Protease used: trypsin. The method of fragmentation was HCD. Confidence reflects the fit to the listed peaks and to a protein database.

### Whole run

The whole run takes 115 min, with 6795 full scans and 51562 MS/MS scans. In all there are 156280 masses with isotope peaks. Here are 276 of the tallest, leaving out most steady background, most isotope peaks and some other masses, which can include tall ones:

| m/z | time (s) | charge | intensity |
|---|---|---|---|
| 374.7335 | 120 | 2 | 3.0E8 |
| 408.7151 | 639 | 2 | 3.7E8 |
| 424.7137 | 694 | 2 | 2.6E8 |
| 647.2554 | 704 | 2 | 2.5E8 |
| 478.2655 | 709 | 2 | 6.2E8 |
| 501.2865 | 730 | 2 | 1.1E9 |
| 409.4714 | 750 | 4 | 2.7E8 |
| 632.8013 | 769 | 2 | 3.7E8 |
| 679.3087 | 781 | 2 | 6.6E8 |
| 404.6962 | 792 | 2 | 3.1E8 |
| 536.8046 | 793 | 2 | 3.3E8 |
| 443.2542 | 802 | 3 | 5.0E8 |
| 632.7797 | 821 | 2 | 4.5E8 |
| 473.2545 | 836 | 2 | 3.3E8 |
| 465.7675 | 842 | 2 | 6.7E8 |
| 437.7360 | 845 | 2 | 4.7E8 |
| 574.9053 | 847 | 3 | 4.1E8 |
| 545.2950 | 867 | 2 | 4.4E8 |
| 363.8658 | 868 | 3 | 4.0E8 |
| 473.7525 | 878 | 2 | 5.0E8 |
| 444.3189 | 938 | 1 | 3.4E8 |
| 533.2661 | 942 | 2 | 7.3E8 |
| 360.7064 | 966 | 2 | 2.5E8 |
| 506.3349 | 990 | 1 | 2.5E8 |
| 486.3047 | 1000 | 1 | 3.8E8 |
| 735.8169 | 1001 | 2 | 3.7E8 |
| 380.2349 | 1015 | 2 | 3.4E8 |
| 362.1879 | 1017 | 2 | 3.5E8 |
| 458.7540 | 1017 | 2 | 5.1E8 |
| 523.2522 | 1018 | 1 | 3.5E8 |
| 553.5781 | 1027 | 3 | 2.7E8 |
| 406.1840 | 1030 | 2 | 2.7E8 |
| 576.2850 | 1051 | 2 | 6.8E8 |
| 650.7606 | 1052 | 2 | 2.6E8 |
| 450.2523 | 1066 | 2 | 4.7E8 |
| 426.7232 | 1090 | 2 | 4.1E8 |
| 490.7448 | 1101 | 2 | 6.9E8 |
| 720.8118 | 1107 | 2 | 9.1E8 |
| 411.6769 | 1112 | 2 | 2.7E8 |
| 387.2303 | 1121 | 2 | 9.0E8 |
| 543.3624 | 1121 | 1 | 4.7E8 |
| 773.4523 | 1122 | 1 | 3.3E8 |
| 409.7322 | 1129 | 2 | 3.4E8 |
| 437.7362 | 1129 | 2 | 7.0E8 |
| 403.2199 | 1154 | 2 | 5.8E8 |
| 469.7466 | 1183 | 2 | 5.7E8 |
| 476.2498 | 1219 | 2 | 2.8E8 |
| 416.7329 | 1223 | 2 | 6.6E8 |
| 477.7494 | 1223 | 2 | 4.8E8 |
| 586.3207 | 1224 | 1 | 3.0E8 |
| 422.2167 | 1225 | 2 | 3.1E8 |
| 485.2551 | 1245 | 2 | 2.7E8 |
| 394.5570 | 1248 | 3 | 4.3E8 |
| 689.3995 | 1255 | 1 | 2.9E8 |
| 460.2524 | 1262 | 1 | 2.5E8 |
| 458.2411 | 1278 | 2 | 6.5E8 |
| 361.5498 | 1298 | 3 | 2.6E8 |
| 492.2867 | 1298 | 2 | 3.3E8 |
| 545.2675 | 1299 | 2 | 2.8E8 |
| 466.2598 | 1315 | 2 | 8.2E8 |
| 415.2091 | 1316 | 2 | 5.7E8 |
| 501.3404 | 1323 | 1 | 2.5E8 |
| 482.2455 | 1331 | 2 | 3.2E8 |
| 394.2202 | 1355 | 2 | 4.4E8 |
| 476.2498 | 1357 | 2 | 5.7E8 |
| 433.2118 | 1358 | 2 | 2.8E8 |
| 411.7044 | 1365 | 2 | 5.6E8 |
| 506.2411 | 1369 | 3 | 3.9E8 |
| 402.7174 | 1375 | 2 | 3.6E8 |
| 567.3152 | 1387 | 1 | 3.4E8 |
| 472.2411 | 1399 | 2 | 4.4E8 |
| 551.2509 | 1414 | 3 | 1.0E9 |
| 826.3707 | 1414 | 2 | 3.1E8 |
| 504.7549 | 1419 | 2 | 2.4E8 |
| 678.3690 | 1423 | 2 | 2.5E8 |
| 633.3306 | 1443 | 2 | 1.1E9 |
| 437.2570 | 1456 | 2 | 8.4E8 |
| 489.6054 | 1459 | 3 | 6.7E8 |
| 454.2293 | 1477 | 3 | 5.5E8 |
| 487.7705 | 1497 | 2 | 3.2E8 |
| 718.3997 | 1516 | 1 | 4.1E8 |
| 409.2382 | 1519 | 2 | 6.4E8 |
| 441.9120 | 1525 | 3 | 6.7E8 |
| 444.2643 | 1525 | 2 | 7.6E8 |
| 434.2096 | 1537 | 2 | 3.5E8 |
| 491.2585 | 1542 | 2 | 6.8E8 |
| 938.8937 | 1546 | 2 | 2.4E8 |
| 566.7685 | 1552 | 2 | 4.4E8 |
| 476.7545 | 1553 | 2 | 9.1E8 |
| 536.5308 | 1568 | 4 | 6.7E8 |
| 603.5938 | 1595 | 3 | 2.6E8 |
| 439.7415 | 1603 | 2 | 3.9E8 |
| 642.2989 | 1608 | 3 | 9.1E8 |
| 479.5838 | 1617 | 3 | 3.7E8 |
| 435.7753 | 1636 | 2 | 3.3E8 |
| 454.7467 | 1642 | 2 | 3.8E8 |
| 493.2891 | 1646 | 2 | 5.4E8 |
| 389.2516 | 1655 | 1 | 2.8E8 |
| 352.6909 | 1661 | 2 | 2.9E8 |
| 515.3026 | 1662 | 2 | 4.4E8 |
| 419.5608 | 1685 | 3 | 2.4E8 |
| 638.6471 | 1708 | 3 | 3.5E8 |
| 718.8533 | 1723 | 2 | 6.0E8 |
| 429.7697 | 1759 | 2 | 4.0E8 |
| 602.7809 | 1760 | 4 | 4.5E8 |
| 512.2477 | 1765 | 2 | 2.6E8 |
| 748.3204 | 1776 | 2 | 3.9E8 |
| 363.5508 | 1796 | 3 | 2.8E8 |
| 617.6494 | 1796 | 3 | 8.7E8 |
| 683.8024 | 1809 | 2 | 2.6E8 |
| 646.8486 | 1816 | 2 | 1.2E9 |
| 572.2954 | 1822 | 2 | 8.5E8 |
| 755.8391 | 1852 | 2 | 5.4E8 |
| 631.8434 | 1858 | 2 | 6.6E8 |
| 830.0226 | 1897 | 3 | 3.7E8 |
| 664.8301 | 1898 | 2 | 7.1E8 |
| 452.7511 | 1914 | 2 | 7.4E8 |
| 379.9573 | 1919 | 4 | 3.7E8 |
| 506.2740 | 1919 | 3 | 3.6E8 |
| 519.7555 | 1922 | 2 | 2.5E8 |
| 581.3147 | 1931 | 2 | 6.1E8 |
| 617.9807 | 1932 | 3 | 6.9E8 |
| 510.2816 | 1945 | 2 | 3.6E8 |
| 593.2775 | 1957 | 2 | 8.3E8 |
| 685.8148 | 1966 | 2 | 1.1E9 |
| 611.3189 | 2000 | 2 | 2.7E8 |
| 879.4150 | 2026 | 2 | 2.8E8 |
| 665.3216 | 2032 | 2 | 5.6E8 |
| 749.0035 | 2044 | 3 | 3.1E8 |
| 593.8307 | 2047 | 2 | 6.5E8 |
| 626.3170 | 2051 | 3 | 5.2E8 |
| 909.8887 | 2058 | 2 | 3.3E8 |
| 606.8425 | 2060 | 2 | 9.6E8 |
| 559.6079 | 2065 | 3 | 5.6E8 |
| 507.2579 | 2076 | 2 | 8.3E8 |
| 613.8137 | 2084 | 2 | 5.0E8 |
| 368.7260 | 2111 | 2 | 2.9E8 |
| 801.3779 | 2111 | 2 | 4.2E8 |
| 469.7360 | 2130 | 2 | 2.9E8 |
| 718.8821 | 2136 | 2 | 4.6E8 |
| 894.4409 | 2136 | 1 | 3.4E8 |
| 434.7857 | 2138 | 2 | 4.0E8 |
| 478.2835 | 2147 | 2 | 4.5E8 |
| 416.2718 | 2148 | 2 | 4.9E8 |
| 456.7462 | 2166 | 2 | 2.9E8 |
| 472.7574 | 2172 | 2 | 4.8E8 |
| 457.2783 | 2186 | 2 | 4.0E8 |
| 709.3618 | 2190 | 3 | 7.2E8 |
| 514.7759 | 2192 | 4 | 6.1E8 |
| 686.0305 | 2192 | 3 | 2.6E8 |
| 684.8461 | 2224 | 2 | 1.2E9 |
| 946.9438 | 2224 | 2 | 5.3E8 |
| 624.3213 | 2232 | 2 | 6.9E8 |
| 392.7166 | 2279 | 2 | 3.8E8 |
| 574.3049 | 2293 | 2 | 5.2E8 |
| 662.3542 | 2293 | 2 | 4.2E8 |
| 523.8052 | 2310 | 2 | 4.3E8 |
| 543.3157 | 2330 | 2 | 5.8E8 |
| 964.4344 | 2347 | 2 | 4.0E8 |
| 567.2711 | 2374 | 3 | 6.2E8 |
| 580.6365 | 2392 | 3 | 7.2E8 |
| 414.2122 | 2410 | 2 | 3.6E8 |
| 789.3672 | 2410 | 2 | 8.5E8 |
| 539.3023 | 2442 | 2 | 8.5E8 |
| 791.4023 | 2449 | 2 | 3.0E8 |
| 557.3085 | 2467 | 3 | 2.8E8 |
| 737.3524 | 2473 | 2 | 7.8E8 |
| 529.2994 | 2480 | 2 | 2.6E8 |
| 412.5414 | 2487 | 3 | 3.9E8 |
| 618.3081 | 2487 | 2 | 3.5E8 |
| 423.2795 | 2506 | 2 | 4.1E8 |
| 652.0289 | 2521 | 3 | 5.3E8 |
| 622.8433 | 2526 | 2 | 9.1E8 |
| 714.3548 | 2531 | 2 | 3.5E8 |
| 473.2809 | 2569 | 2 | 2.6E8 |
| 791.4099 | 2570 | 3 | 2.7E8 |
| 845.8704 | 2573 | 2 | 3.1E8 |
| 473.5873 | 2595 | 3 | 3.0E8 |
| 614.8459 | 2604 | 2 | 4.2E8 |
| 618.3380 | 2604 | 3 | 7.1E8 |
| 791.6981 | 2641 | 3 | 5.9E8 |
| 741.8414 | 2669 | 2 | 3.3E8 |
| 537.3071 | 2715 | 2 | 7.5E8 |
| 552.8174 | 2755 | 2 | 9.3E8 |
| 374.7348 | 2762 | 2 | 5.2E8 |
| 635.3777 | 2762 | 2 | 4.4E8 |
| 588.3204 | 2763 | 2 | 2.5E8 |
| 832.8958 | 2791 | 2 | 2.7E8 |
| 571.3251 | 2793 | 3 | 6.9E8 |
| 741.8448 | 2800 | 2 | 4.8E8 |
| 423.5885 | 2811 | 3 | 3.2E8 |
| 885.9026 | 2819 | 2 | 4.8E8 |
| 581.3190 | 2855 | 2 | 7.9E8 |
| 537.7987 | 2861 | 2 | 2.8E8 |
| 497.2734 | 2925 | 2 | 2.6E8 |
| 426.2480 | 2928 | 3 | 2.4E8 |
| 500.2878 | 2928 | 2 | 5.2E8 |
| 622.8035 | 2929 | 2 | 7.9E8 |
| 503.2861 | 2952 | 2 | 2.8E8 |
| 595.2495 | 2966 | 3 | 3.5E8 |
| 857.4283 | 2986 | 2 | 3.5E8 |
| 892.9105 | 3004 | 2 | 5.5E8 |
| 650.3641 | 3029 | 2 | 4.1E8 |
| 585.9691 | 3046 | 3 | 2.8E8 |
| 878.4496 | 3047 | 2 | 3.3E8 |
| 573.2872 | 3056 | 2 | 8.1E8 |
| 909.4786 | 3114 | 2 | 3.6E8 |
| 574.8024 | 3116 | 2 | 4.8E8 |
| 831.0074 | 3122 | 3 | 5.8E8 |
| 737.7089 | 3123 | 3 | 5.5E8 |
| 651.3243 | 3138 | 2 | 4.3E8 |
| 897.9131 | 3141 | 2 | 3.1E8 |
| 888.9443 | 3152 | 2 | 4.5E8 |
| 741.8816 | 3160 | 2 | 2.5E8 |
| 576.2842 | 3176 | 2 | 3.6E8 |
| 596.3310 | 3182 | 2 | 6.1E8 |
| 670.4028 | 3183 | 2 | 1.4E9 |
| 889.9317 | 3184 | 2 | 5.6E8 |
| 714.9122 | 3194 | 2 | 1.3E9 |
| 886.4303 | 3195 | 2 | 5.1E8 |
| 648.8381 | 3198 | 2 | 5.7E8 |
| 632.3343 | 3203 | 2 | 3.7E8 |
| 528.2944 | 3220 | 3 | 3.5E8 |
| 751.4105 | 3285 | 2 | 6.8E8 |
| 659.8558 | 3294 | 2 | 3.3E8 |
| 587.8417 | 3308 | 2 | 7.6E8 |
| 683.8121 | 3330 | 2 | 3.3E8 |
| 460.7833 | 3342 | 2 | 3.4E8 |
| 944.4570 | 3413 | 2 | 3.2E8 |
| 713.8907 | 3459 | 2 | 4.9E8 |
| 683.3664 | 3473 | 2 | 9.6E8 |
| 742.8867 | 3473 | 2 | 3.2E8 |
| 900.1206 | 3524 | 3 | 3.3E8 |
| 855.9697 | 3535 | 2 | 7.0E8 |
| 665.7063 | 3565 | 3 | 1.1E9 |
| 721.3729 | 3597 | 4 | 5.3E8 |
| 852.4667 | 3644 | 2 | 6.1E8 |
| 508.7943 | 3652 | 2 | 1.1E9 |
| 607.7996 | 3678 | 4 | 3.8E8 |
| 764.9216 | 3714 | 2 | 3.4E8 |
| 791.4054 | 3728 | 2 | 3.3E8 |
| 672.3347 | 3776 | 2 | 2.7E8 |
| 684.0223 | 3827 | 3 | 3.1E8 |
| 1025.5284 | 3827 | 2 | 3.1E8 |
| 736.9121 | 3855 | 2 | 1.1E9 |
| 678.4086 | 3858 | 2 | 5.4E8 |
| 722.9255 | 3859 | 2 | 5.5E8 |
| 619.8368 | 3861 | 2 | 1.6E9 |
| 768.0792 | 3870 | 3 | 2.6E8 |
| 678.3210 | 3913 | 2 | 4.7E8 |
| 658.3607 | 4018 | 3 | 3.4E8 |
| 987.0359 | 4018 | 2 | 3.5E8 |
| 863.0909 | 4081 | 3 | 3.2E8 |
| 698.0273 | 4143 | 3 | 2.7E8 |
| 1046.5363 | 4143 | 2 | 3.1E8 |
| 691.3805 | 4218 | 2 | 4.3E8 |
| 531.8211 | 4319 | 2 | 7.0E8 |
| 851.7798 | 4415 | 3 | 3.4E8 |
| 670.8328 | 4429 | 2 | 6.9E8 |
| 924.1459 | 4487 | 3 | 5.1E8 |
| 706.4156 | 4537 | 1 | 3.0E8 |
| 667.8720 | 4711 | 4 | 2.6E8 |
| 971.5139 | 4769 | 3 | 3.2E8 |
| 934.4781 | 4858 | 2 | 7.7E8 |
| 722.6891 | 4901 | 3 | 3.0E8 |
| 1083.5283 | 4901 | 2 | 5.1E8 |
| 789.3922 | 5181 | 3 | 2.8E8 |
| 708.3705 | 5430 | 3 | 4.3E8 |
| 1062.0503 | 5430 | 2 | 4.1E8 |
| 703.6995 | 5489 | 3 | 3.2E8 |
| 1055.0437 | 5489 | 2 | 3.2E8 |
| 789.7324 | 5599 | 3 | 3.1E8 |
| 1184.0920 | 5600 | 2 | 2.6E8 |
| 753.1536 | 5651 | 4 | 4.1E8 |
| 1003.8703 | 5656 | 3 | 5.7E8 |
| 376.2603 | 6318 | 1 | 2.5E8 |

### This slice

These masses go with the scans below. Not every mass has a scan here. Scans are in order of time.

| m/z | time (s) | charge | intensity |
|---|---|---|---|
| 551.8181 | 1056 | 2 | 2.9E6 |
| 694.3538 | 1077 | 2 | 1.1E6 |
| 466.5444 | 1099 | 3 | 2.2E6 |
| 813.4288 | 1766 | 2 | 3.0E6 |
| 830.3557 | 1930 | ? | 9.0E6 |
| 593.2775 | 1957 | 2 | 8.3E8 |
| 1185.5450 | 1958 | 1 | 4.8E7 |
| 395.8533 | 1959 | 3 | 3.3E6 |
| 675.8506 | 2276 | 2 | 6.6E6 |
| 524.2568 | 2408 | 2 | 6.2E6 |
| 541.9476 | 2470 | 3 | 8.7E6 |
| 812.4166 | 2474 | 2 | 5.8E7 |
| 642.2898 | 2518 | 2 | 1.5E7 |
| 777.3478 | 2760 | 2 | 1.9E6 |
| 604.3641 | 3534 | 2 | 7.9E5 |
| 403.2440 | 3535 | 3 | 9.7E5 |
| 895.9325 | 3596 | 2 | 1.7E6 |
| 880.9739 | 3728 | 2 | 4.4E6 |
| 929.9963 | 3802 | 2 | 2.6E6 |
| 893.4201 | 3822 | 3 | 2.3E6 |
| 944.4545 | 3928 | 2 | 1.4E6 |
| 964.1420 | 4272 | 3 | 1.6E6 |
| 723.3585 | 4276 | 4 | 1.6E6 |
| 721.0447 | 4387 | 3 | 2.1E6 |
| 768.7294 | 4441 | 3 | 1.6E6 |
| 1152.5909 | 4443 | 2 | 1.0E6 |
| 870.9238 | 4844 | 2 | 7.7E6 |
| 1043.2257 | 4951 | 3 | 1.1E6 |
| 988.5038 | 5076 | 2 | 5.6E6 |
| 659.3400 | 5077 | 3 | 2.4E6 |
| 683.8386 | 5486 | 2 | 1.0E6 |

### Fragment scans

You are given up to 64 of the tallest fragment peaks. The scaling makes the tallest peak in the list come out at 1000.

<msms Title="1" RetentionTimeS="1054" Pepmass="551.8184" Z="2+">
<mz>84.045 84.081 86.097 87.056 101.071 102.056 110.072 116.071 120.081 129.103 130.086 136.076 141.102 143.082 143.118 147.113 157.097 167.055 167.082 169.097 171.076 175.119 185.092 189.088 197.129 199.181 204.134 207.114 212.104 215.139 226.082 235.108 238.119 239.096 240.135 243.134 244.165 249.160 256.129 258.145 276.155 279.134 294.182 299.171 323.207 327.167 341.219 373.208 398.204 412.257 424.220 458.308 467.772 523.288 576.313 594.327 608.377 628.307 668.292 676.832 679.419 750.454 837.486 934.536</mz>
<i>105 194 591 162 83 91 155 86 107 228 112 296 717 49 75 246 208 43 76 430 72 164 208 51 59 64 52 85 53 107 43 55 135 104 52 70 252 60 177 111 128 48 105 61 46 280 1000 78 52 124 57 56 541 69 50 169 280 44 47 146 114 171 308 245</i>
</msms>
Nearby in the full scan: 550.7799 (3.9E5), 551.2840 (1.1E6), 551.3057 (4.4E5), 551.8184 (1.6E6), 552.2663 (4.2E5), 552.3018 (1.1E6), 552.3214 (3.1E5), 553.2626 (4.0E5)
Assignments:
147.11  y1
244.17  y2
341.22  y3
412.26  y4
608.38  y6
679.42  y7
750.45  y8
837.49  y9
934.54  y10
467.77  y10++
169.10  b2
424.22  b5
129.10  y1-H2O
130.09  y1-NH3
323.21  y3-H2O
141.10  a2
143.08  internal AA
157.10  internal PS-CO
167.08  internal PS-H2O
185.09  internal PS
197.13  internal PV
238.12  internal APS-H2O
240.14  internal AAP
256.13  internal APS
327.17  internal APSA
523.29  internal PSAAPV
84.08  immonium K-NH3
Top candidate: PAPSAAPVAPPK, very strong, 99%

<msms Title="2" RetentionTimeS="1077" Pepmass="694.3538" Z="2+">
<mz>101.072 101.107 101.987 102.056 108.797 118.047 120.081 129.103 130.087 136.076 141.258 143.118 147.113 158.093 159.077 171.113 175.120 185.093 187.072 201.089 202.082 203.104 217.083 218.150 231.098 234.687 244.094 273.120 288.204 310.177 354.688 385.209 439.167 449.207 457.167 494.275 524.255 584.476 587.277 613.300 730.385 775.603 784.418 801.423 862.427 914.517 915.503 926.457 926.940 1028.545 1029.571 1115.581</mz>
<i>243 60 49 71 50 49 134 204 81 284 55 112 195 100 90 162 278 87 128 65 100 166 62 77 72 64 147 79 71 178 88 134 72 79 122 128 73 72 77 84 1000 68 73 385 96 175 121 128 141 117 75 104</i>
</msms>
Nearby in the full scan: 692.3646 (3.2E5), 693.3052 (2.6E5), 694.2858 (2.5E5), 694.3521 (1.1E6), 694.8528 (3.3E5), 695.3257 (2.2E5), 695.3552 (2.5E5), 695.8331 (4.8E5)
Assignments:
175.12  y1
288.20  y2
730.39  y7
801.42  y8
914.52  y9
1028.55  y10
1115.58  y11
273.12  b3
587.28  b6
158.09  y1-NH3
457.17  b5-NH3
101.07  immonium Q
Top candidate: SGQSNLAPSNGSLR, very strong, 99%

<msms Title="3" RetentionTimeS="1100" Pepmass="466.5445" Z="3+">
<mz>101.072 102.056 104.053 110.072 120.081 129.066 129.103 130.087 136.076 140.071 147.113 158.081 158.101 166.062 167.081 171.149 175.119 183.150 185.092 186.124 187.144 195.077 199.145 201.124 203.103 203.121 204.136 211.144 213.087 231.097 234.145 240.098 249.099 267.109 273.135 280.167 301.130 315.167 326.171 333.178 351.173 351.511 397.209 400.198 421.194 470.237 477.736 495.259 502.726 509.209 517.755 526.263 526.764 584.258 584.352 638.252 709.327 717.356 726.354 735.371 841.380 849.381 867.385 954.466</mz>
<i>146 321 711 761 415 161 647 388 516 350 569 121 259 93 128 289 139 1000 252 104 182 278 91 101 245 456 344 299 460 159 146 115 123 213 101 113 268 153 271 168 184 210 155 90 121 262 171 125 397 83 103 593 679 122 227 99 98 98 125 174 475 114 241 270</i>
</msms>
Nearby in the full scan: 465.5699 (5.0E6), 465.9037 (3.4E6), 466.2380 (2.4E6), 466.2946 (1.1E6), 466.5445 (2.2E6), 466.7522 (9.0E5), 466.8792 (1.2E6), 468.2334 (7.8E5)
Assignments:
147.11  y1
495.26  y5
867.39  y8
502.73  y9++
584.26  y10++
129.10  y1-H2O
130.09  y1-NH3
849.38  y8-H2O
203.12  a2
400.20  internal VYH
101.07  immonium Q
102.06  immonium E
104.05  immonium M
110.07  immonium H
120.08  immonium F
136.08  immonium Y
Top candidate: MVYHEQDGSGFK, strong, 90%
Probable co-eluting peptide: ETLPLDQQHEGK, 3+, precursor 465.57. Ions: y2 204.14, b2 231.10, y3 333.18, y4 470.24, y6 726.35, y7 841.38, y8 954.47

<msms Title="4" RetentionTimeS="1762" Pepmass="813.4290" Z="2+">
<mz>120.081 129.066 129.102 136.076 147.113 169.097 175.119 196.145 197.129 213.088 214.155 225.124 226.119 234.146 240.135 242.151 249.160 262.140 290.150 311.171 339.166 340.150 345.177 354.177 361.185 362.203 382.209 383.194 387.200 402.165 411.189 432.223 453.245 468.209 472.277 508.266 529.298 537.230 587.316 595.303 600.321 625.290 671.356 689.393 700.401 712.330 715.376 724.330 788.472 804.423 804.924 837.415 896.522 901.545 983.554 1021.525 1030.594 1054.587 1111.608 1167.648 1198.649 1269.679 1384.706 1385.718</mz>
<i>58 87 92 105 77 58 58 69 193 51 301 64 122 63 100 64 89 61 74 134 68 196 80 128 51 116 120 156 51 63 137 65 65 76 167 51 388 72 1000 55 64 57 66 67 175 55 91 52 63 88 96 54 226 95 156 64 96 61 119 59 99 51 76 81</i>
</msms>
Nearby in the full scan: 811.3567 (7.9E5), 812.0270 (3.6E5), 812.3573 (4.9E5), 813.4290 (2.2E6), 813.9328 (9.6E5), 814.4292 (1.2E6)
Assignments:
147.11  y1
234.15  y2
362.20  y3
587.32  y5
700.40  y6
896.52  y8
983.55  y9
1054.59  y10
1111.61  y11
1198.65  y12
1269.68  y13
1384.71  y14
242.15  b2
129.10  y1-H2O
345.18  y3-NH3
225.12  b2-NH3
339.17  b3-H2O
340.15  b3-NH3
411.19  b4-NH3
625.29  b7-H2O
712.33  b8-H2O
1021.53  b11-H2O
214.16  a2
804.42  p-H2O++
804.92  p-NH3++
129.07  internal GA
197.13  internal PV
226.12  internal PQ
354.18  internal PQQ
1385.72  y14 isotope
Top candidate: QIDASGASPVLPQQSK, very strong, 99%

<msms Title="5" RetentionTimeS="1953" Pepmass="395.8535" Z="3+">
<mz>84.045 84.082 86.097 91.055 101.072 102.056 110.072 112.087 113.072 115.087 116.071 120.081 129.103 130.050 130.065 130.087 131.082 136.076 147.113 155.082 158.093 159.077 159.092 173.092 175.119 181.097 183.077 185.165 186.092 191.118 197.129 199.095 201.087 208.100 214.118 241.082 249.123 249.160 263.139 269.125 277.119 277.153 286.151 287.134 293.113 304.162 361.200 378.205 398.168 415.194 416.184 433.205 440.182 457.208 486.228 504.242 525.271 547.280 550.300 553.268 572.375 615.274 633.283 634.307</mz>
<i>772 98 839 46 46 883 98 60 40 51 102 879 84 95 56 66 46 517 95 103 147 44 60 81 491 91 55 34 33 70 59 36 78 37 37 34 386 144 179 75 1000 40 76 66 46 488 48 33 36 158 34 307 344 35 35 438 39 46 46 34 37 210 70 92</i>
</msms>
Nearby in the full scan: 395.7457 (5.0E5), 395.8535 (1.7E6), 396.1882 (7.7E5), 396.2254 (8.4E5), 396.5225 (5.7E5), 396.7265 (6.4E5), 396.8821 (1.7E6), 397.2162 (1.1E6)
Assignments:
175.12  y1
304.16  y2
433.21  y3
504.24  y4
633.28  y5
277.12  b2
440.18  b3
553.27  b4
158.09  y1-NH3
286.15  y2-H2O
287.13  y2-NH3
415.19  y3-H2O
208.10  y3-H2O++
486.23  y4-H2O
615.27  y5-H2O
249.12  a2
525.27  a4
173.09  internal EA-CO
183.08  internal EA-H2O
201.09  internal EA
249.16  internal YI-CO
277.15  internal YI
293.11  internal EY
84.05  immonium E-H2O
86.10  immonium L/I
102.06  immonium E
112.09  immonium R-NH3
120.08  immonium F
136.08  immonium Y
Top candidate: FEYIEAEER, very strong, 99%

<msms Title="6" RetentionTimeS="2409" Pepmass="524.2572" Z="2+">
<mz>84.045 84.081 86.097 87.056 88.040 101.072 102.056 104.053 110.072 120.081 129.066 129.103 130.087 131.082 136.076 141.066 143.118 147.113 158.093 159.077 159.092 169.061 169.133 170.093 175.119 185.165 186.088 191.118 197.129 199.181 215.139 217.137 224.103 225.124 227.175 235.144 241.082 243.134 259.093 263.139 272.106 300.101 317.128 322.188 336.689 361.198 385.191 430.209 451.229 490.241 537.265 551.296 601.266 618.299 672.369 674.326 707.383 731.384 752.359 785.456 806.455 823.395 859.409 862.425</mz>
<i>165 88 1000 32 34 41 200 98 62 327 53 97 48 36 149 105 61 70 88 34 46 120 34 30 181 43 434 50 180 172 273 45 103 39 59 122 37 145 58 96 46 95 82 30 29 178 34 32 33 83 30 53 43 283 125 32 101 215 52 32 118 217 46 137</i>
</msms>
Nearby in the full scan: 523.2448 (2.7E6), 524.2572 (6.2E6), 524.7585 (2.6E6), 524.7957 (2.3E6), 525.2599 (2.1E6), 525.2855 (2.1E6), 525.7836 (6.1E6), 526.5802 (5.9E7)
Assignments:
175.12  y1
361.20  y2
490.24  y3
618.30  y4
731.38  y5
862.43  y6
186.09  b2
317.13  b3
430.21  b4
169.06  b2-NH3
300.10  b3-NH3
158.09  a2
84.05  immonium E-H2O
86.10  immonium L/I
87.06  immonium N
101.07  immonium Q
102.06  immonium E
104.05  immonium M
159.09  immonium W
Top candidate: ANMLQEWR, very strong, 99%

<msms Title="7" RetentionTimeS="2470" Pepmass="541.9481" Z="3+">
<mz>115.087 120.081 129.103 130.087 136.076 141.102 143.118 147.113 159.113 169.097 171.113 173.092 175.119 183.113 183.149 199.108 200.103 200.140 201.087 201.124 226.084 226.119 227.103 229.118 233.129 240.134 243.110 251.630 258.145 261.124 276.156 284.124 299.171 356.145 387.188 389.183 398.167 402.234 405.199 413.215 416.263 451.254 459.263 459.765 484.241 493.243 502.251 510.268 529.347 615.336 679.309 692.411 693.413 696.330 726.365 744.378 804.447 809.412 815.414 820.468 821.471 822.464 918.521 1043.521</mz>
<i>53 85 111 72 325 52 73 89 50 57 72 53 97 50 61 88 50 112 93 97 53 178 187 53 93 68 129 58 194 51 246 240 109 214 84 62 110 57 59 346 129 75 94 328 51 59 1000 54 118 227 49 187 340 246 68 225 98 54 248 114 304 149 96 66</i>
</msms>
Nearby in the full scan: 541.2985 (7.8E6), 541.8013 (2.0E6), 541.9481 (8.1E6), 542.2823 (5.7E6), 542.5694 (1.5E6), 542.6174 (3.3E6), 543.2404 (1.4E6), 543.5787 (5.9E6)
Assignments:
147.11  y1
276.16  y2
405.20  y3
502.25  y4
251.63  y4++
615.34  y5
744.38  y6
815.41  y7
1043.52  y9
171.11  b2
299.17  b3
413.22  b4
510.27  b5
696.33  b7
809.41  b8
129.10  y1-H2O
130.09  y1-NH3
258.15  y2-H2O
387.19  y3-H2O
484.24  y4-H2O
726.37  y6-H2O
493.24  b5-NH3
679.31  b7-NH3
143.12  a2
141.10  internal PA-CO
169.10  internal PA
173.09  internal AE-CO
199.11  internal PE-CO
200.10  internal AQ
201.09  internal AE
201.12  internal DL-CO
227.10  internal PE
229.12  internal DL
243.11  internal QN
284.12  internal PAD
356.15  internal PEE
398.17  internal NPAD
Top candidate: VAQNPADLAELPEEK, very strong, 99%
Probable co-eluting peptide: YPQYLAGIR, 2+, precursor 540.80. Ions: y1 175.12, b2 261.12, b3 389.18, y4 416.26, y5 529.35, y6 692.41, y7 820.47

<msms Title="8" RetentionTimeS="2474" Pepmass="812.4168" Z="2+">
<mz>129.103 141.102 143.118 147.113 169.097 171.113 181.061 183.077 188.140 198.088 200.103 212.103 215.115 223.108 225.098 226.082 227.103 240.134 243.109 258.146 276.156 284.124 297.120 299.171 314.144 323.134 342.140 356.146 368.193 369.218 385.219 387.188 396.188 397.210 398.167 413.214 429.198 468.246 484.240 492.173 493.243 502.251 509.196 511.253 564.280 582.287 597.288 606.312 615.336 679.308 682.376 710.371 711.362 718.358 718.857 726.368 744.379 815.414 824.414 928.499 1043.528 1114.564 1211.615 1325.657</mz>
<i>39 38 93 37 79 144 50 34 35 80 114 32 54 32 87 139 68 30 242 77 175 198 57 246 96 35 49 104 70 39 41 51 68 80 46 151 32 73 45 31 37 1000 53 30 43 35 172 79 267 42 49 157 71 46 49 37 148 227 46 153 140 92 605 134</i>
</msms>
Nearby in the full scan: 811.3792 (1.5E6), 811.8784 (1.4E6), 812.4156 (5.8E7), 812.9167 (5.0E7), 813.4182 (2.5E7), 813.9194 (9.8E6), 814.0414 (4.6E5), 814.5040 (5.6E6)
Same neutral mass as scan 7, in a different charge state and at about the same time. Recurring here: that scan's b4, y1, y2, y4, y5, y6, y7 and y9.
Assignments:
147.11  y1
276.16  y2
502.25  y4
615.34  y5
744.38  y6
815.41  y7
928.50  y8
1043.53  y9
1114.56  y10
1211.62  y11
606.31  y11++
1325.66  y12
171.11  b2
299.17  b3
413.21  b4
129.10  y1-H2O
258.15  y2-H2O
387.19  y3-H2O
484.24  y4-H2O
726.37  y6-H2O
718.36  y13-H2O++
396.19  b4-NH3
493.24  b5-NH3
564.28  b6-NH3
679.31  b7-NH3
143.12  a2
385.22  a4
141.10  internal PA-CO
169.10  internal PA
200.10  internal AQ
212.10  internal NP
215.12  internal QN-CO
227.10  internal PE
243.11  internal QN
284.12  internal PAD
314.14  internal AQN
356.15  internal PEE
397.21  internal PADL
398.17  internal NPAD
429.20  internal DLAE
468.25  internal PADLA
597.29  internal PADLAE
718.86  y13-H2O++ isotope
Top candidate: VAQNPADLAELPEEK, very strong, 99%

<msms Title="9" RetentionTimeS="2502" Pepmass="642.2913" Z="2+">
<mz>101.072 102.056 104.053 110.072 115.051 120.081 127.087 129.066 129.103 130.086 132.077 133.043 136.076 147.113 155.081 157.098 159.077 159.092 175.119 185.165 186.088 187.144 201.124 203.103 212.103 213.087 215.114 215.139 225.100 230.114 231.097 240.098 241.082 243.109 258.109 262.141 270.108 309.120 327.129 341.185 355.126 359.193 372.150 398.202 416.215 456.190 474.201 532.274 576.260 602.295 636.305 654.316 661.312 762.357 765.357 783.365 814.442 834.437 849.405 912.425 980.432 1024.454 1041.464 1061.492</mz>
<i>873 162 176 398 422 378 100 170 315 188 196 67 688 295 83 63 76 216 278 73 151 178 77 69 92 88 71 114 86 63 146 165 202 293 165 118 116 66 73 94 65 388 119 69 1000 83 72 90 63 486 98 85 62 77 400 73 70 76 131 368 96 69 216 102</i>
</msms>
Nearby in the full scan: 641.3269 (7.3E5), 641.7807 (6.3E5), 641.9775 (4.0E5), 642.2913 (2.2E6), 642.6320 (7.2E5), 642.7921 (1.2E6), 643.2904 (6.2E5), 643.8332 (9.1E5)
Assignments: no assignments
Top candidate: none found

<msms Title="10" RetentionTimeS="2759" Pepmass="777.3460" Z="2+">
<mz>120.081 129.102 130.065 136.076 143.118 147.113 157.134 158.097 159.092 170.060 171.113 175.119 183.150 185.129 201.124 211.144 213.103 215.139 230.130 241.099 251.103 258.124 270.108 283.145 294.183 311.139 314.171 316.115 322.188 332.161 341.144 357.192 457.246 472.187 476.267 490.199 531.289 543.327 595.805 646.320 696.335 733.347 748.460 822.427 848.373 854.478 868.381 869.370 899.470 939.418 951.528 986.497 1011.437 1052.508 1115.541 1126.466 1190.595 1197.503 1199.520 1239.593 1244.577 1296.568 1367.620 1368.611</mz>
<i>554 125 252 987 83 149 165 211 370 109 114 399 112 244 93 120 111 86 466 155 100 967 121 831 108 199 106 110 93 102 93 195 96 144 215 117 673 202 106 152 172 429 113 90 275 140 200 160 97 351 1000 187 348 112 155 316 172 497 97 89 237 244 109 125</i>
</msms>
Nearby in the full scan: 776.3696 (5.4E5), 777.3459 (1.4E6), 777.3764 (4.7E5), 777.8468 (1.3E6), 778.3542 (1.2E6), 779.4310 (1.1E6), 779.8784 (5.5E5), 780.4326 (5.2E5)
Assignments:
175.12  y1
531.29  y5
646.32  y6
733.35  y7
848.37  y8
1011.44  y9
1126.47  y10
1197.50  y11
1296.57  y12
1367.62  y13
258.12  b2
357.19  b3
457.25  y4-NH3
230.13  a2
143.12  internal AV-CO
157.13  internal AL-CO
171.11  internal AV
185.13  internal AL
136.08  immonium Y
159.09  immonium W
Top candidate: WAVADYDSN[+0.9840]GALDR, very strong, 99%

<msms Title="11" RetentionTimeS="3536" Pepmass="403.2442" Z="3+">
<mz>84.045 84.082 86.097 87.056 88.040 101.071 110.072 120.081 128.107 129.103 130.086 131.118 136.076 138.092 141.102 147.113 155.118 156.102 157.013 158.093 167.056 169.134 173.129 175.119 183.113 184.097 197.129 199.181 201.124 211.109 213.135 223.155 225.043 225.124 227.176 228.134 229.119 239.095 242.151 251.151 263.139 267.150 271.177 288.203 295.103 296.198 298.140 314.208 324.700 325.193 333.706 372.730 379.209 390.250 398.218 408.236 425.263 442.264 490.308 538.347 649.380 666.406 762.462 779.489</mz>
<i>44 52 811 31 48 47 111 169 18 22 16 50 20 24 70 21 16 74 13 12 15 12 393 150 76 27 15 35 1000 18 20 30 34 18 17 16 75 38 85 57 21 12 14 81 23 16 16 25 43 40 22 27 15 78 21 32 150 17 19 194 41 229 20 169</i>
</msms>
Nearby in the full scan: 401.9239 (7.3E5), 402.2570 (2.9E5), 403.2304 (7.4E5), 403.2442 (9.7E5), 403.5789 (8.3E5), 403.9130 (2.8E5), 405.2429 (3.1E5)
Assignments:
175.12  y1
288.20  y2
425.26  y3
213.14  y3++
538.35  y4
666.41  y5
333.71  y5++
779.49  y6
390.25  y6++
490.31  y8++
229.12  b2
158.09  y1-NH3
271.18  y2-NH3
408.24  y3-NH3
649.38  y5-NH3
325.19  y5-NH3++
762.46  y6-NH3
211.11  b2-H2O
298.14  b3-H2O
88.04  a1
201.12  a2
199.18  internal LL-CO
223.16  internal IH-CO
227.18  internal LL
242.15  internal LQ
251.15  internal IH
296.20  internal LSL-H2O
314.21  internal LSL
379.21  internal QIH
442.26  internal SLLQ
84.05  immonium Q-NH3
86.10  immonium L/I
101.07  immonium Q
110.07  immonium H
Top candidate: DLSLLQIHIR, very strong, 99%

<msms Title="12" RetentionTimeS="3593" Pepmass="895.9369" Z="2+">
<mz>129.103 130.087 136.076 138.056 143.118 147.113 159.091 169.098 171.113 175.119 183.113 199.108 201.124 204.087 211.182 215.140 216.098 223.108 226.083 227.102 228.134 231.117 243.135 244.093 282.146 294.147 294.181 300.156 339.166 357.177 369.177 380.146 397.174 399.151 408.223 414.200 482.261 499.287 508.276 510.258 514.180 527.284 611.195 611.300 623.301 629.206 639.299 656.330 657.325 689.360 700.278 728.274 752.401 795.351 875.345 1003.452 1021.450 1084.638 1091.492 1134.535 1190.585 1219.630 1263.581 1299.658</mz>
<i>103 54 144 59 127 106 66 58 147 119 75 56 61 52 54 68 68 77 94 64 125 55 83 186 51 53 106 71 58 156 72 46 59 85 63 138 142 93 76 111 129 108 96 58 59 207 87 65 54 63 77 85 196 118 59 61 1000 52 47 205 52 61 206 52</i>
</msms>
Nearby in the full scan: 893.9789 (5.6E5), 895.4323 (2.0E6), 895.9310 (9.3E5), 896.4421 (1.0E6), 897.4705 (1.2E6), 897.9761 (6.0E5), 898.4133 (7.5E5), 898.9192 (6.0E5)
Assignments: no assignments
Top candidate: none found

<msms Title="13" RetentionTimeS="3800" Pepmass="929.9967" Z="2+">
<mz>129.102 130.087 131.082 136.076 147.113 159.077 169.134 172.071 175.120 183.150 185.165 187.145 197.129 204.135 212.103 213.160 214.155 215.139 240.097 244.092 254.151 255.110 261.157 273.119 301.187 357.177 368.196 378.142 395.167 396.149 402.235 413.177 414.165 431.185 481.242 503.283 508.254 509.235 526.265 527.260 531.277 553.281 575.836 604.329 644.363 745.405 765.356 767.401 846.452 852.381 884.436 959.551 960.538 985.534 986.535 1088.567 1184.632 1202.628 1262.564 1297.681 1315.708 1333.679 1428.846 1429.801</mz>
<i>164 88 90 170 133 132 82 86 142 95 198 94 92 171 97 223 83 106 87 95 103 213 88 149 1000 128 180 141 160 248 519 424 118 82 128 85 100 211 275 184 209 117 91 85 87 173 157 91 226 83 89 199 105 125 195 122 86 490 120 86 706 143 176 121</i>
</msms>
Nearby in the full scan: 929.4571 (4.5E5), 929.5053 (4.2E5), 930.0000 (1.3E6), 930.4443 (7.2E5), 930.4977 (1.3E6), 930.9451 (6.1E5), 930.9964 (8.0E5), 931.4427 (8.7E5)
Assignments:
147.11  y1
204.14  y2
301.19  y3
402.24  y4
531.28  y5
644.36  y6
745.41  y7
846.45  y8
959.55  y9
1202.63  y11
1315.71  y12
159.08  b2
273.12  b3
431.19  b5
129.10  y1-H2O
130.09  y1-NH3
1184.63  y11-H2O
255.11  b3-H2O
413.18  b5-H2O
414.17  b5-NH3
526.27  b6-H2O
131.08  a2
172.07  internal NG
187.15  internal TI-CO
197.13  internal TI-H2O
215.14  internal TI
244.09  internal NE
357.18  internal INE
Top candidate: SANGTIINELTTLETPGK, very strong, 99%

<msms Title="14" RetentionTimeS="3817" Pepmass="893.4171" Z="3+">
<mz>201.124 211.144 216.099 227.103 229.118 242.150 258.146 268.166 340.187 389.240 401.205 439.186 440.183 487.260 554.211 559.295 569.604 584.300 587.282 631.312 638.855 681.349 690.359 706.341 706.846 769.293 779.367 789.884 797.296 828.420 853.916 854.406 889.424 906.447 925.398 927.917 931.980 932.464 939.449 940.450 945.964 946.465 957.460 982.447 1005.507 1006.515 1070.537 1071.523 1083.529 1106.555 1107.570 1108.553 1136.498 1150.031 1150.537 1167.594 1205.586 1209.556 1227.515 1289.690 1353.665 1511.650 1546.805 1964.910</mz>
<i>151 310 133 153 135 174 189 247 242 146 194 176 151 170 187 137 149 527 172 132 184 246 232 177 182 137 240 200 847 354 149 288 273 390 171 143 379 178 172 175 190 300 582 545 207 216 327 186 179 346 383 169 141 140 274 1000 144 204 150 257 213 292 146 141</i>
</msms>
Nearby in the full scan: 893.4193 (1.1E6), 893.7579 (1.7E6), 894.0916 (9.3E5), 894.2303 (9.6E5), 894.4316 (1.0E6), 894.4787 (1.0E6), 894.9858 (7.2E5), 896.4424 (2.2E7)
Assignments:
389.24  y3
681.35  y5
828.42  y6
957.46  y7
1070.54  y8
1167.59  y9
584.30  y9++
1353.67  y11
982.45  y17++
401.21  b4
587.28  b5
1511.65  b14
258.15  y2-H2O
939.45  y7-H2O
925.40  y16-NH3++
268.17  b3-H2O
1136.50  b20-H2O++
340.19  internal EPI
439.19  internal PPED
440.18  internal EFY
554.21  internal PPEDD
779.37  internal PIEFYE
940.45  y7-H2O isotope
Top candidate: ATLDWKPPEDDGGEPIEFYEIEK, strong, 90%

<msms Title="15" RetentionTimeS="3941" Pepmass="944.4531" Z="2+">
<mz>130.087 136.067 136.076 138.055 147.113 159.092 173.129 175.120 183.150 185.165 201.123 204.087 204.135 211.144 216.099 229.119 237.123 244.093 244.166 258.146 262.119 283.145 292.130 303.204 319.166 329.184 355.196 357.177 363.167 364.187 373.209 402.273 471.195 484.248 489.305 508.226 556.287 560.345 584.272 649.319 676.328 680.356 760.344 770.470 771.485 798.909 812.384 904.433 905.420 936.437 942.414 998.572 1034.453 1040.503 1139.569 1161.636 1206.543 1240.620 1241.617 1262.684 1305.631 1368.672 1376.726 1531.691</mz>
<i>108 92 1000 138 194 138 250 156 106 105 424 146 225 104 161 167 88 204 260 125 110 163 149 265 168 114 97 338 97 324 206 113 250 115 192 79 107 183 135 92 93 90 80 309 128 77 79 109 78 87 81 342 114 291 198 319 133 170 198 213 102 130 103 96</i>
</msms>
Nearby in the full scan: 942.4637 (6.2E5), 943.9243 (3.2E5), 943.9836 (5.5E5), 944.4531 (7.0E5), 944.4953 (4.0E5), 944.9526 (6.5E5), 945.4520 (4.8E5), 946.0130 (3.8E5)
Assignments: no assignments
Top candidate: unknown
Part of the spectrum fits: SLYFNTYGGNPLASVVGK, 2+, precursor 943.99. Ions: y1 147.11, b2 201.12, y2 204.14, y3 303.20, b3 364.19, y4 402.27, y5 489.31, y14 1376.73

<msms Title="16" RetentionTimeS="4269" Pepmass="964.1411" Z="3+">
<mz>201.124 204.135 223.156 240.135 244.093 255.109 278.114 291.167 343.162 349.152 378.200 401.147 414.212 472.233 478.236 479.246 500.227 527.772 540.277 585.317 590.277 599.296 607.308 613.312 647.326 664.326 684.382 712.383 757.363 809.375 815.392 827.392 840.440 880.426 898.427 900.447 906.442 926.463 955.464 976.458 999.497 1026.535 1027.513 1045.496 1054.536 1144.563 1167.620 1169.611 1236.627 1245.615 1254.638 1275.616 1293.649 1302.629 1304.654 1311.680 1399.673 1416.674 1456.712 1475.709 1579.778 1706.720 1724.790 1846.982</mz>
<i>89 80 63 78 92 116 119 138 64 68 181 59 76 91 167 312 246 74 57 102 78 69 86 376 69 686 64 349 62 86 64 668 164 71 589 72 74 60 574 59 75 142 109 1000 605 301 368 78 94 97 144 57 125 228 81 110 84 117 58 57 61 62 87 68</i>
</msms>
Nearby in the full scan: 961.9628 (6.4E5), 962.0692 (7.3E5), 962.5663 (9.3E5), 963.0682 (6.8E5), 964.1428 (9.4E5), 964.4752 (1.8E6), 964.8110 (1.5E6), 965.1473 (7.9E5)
Assignments:
204.14  y2
291.17  y3
378.20  y4
479.25  y5
607.31  y6
664.33  y7
827.39  y8
898.43  y9
1045.50  y10
1144.56  y11
1245.62  y12
1302.63  y13
1416.67  y14
500.23  b5
613.31  b6
712.38  b7
840.44  b8
955.46  b9
478.24  b9++
1054.54  b10
527.77  b10++
1167.62  b11
1254.64  b12
1311.68  b13
590.28  y6-NH3
809.38  y8-H2O
880.43  y9-H2O
1236.63  b12-H2O
1293.65  b13-H2O
647.33  b13-H2O++
1456.71  b14-H2O
472.23  a5
585.32  a6
684.38  a7
1026.54  a10
201.12  internal LS
244.09  internal QD
278.11  internal YN
343.16  internal VQD
349.15  internal YGQ
414.21  internal YHI
Top candidate: GAAYHIVQDVLSGYNGTVFAYGQTSSGK, very strong, 99%

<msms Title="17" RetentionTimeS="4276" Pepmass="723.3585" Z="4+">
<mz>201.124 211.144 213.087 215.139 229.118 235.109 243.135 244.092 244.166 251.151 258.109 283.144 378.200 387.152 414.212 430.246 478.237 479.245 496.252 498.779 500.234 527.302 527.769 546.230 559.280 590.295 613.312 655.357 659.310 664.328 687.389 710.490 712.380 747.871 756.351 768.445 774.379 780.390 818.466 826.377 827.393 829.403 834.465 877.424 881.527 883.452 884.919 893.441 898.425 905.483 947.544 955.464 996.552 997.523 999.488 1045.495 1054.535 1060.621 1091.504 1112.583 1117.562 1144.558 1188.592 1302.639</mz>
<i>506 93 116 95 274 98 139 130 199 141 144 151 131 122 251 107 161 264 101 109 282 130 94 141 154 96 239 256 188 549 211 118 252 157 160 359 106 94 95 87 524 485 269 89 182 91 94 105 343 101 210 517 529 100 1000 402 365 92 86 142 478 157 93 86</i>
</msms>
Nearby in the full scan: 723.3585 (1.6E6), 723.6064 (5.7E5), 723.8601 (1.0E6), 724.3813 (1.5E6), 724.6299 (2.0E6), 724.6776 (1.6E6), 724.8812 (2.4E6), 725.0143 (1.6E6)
The same neutral mass as scan 16, at another charge and at about the same time. The peaks in common include that scan's y4, y5, y7, y8, y9, y10, y11 and y13.
Assignments:
378.20  y4
479.25  y5
664.33  y7
827.39  y8
898.43  y9
1045.50  y10
1144.56  y11
1302.64  y13
500.23  b5
613.31  b6
712.38  b7
955.46  b9
478.24  b9++
1054.54  b10
527.77  b10++
414.21  internal YHI
Top candidate: GAAYHIVQDVLSGYNGTVFAYGQTSSGK, strong, 90%

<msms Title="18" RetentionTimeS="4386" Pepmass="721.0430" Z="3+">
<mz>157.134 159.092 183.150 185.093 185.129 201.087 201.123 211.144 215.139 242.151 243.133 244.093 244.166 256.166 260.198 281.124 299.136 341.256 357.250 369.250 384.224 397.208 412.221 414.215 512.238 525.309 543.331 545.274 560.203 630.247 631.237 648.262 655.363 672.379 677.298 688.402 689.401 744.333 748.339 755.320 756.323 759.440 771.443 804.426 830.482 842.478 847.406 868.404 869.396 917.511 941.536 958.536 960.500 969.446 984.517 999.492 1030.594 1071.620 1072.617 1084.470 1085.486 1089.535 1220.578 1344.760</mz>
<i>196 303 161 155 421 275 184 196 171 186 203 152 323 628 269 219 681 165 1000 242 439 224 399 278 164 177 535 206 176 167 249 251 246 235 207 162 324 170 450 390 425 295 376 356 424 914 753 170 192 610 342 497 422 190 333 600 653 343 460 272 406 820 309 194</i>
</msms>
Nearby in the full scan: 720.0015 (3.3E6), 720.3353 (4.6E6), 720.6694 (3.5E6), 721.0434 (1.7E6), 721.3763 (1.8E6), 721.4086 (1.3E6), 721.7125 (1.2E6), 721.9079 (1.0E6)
Assignments:
260.20  y2
357.25  y3
543.33  y4
672.38  y5
771.44  y6
842.48  y7
677.30  b7
748.34  b8
847.41  b9
960.50  b10
1089.54  b11
545.27  b11++
1220.58  b12
999.49  b19-NH3++
244.09  internal ADG
159.09  immonium W
Top candidate: AADGPHQAVLEMVAVEWPLK, very strong, 99%
Probable co-eluting peptide: QAFDDAIAELDTLNEDSYK, 3+, precursor 720.00. Ions: y3 397.21, y4 512.24, b6 648.26, y6 755.32, y7 868.40

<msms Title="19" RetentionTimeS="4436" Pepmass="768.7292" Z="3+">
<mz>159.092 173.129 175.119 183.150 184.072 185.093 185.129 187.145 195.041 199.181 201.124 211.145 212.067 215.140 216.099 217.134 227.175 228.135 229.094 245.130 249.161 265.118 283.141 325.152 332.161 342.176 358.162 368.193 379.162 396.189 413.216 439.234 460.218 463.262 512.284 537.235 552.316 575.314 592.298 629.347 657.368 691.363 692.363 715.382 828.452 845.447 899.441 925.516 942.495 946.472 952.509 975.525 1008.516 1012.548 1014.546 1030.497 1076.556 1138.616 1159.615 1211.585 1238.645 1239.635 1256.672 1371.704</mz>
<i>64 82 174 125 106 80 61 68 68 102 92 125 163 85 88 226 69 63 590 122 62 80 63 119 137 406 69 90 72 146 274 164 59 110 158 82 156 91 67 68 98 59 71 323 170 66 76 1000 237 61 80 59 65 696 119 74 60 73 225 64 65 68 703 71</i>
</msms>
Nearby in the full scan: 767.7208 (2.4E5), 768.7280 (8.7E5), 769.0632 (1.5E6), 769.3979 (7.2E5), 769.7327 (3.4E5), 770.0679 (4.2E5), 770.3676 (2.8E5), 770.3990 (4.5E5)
Assignments:
175.12  y1
439.23  y3
552.32  y4
715.38  y5
925.52  y7
463.26  y7++
1012.55  y8
1159.62  y9
1256.67  y10
229.09  b2
342.18  b3
413.22  b4
512.28  b5
1239.64  y10-NH3
212.07  b2-NH3
325.15  b3-NH3
396.19  b4-NH3
1030.50  b10-H2O
183.15  internal PL-CO
185.09  internal SP
185.13  internal LA
211.15  internal PL
216.10  internal TN
217.13  internal PF-CO
228.14  internal NL
245.13  internal PF
265.12  internal YT
332.16  internal PFS
460.22  internal TNPF
Top candidate: NNLAVYGTTNPFSPLYLYTR, very strong, 99%

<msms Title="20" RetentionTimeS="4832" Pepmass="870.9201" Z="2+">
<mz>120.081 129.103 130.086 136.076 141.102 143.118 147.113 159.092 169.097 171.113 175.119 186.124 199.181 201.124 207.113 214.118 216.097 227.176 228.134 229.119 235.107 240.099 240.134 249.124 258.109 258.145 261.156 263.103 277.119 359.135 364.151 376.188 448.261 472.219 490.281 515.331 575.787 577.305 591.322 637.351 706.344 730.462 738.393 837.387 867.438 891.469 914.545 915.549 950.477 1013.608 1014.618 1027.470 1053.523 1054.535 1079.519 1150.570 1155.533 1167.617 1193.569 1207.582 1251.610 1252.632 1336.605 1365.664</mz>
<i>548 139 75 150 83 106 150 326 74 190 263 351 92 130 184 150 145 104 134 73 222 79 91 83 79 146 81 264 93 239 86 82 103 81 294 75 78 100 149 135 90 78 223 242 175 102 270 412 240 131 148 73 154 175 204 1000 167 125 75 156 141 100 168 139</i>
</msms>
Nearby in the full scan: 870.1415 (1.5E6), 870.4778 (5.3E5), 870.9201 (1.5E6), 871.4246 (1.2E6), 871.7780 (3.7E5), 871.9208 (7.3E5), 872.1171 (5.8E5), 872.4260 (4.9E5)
Assignments:
147.11  y1
448.26  y4
577.31  y5
706.34  y6
837.39  y7
950.48  y8
1079.52  y9
1207.58  y10
1336.61  y11
171.11  b2
258.15  b3
129.10  y1-H2O
130.09  y1-NH3
240.13  b3-H2O
143.12  a2
364.15  internal SFE
120.08  immonium F
Top candidate: VASFEQEIMEEMGIK, strong, 90%
Probable co-eluting peptide: FDLNTPWETFPAFR, 2+, precursor 870.92. Ions: y1 175.12, b2 263.10, b3 376.19, y4 490.28, y5 637.35, y6 738.39, y7 867.44, y8 1053.52, y9 1150.57, y11 1365.66

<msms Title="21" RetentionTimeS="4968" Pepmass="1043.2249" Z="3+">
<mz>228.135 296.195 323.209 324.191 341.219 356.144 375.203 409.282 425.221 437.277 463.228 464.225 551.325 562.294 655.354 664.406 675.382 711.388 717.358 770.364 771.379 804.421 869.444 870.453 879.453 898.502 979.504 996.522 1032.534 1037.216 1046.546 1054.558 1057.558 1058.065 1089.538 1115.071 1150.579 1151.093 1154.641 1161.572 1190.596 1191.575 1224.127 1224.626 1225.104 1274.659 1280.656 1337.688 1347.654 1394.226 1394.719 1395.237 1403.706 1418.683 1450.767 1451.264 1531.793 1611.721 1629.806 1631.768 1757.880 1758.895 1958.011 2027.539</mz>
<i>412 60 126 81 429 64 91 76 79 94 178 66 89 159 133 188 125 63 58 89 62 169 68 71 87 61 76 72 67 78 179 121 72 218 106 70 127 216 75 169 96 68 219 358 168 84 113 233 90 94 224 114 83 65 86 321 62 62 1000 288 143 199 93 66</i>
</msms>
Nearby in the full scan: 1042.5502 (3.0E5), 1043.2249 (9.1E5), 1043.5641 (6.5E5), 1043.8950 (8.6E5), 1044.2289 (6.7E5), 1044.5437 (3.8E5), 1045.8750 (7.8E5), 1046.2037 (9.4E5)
Assignments:
463.23  y5
562.29  y6
675.38  y7
804.42  y8
1046.55  y10
1161.57  y11
1274.66  y12
1403.71  y13
1629.81  y15
1757.88  y16
879.45  y16++
1958.01  y18
979.50  y18++
1057.56  y20++
1115.07  y21++
1150.58  y22++
1224.13  y23++
1280.66  y24++
1337.69  y25++
1394.23  y26++
1450.77  y27++
228.14  b2
341.22  b3
870.45  y16-H2O++
323.21  b3-H2O
324.19  b3-NH3
437.28  b4-NH3
551.33  b5-NH3
664.41  b6-NH3
1054.56  b10-NH3
1037.22  p-H2O+++
356.14  internal PEE
375.20  internal NLF
1224.63  y23++ isotope
1394.72  y26++ isotope
1758.90  y16 isotope
Top candidate: QVLINLFADGVSIKPEEIDEIEIVGGSSR, very strong, 99%

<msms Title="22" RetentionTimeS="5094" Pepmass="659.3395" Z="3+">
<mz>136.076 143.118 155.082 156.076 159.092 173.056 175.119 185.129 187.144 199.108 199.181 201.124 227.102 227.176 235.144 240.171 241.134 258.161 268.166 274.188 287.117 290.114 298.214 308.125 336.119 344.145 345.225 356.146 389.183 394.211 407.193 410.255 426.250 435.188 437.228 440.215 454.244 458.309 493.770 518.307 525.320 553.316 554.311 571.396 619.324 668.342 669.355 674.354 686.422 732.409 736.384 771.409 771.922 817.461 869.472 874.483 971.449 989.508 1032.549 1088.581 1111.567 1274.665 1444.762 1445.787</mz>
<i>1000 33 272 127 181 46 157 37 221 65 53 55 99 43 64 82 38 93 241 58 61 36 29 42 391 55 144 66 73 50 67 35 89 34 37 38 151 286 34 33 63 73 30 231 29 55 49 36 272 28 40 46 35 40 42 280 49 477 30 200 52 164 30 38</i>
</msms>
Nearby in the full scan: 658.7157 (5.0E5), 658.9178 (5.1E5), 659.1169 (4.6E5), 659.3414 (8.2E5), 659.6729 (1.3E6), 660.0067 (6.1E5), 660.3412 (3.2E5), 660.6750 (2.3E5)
Assignments:
175.12  y1
274.19  y2
345.23  y3
458.31  y4
571.40  y5
686.42  y6
817.46  y7
874.48  y8
989.51  y9
1088.58  y10
1274.67  y11
1444.76  y13
771.41  y14++
173.06  b2
336.12  b3
435.19  b4
308.13  a3
407.19  a4
155.08  internal PG
185.13  internal LA
199.18  internal IL-CO
227.18  internal IL
268.17  internal PGI
298.21  internal ILA
454.24  internal PGIW
553.32  internal PGIWV
668.34  internal PGIWVD
136.08  immonium Y
159.09  immonium W
Top candidate: GDYVPGIWVDGMDILAVR, very strong, 99%

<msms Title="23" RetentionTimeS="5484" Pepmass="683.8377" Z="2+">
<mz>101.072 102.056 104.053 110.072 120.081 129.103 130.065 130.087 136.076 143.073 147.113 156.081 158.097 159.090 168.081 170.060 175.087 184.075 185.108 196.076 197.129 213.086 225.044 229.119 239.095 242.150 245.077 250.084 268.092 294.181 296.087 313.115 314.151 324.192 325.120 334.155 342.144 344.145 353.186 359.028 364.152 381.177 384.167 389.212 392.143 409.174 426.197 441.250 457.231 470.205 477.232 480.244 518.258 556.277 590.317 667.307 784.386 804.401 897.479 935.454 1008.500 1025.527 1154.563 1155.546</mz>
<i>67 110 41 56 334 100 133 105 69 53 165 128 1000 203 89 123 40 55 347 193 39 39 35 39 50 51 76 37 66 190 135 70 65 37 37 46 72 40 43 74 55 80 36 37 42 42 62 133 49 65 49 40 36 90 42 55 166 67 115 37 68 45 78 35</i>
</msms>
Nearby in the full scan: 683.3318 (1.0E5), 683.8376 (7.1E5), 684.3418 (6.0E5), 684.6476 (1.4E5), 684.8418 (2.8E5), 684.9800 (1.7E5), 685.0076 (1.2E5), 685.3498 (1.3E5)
Assignments:
147.11  y1
294.18  y2
441.25  y3
556.28  y4
784.39  y6
897.48  y7
1025.53  y8
1154.56  y9
342.14  b2
470.21  b3
129.10  y1-H2O
130.09  y1-NH3
667.31  y5-H2O
334.16  y5-H2O++
1008.50  y8-NH3
185.11  a1
314.15  a2
344.15  internal VED
392.14  internal EDF
457.23  internal LVED
101.07  immonium Q
102.06  immonium E
120.08  immonium F
159.09  immonium W
Top candidate: [+26.0157]-WEQLVEDFFK, strong, 85%; other, very weak, 15%

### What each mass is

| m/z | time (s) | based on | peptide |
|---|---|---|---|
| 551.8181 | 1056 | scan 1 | PAPSAAPVAPPK |
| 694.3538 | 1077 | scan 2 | SGQSNLAPSNGSLR |
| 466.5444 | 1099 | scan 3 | MVYHEQDGSGFK |
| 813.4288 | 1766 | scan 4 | QIDASGASPVLPQQSK |
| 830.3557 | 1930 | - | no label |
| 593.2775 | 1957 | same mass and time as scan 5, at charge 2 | FEYIEAEER |
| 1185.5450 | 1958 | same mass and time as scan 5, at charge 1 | FEYIEAEER |
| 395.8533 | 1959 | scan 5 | FEYIEAEER |
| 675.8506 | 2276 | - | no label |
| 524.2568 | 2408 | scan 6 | ANMLQEWR |
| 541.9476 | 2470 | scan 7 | VAQNPADLAELPEEK |
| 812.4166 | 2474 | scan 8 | VAQNPADLAELPEEK |
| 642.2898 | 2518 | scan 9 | no label |
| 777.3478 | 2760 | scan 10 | WAVADYDSN[+0.9840]GALDR |
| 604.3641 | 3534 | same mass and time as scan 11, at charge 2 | DLSLLQIHIR |
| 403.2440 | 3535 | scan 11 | DLSLLQIHIR |
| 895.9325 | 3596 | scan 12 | no label |
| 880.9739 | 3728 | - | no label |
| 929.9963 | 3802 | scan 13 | SANGTIINELTTLETPGK |
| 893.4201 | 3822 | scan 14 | ATLDWKPPEDDGGEPIEFYEIEK |
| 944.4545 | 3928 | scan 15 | no label |
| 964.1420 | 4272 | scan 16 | GAAYHIVQDVLSGYNGTVFAYGQTSSGK |
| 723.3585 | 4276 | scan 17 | GAAYHIVQDVLSGYNGTVFAYGQTSSGK |
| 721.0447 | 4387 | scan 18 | AADGPHQAVLEMVAVEWPLK |
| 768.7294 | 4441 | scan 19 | NNLAVYGTTNPFSPLYLYTR |
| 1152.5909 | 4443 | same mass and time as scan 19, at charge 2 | NNLAVYGTTNPFSPLYLYTR |
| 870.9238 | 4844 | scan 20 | VASFEQEIMEEMGIK |
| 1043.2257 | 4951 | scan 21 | QVLINLFADGVSIKPEEIDEIEIVGGSSR |
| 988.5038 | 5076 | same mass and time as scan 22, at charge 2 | GDYVPGIWVDGMDILAVR |
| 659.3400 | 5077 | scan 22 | GDYVPGIWVDGMDILAVR |
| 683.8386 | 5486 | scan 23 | [+26.0157]-WEQLVEDFFK |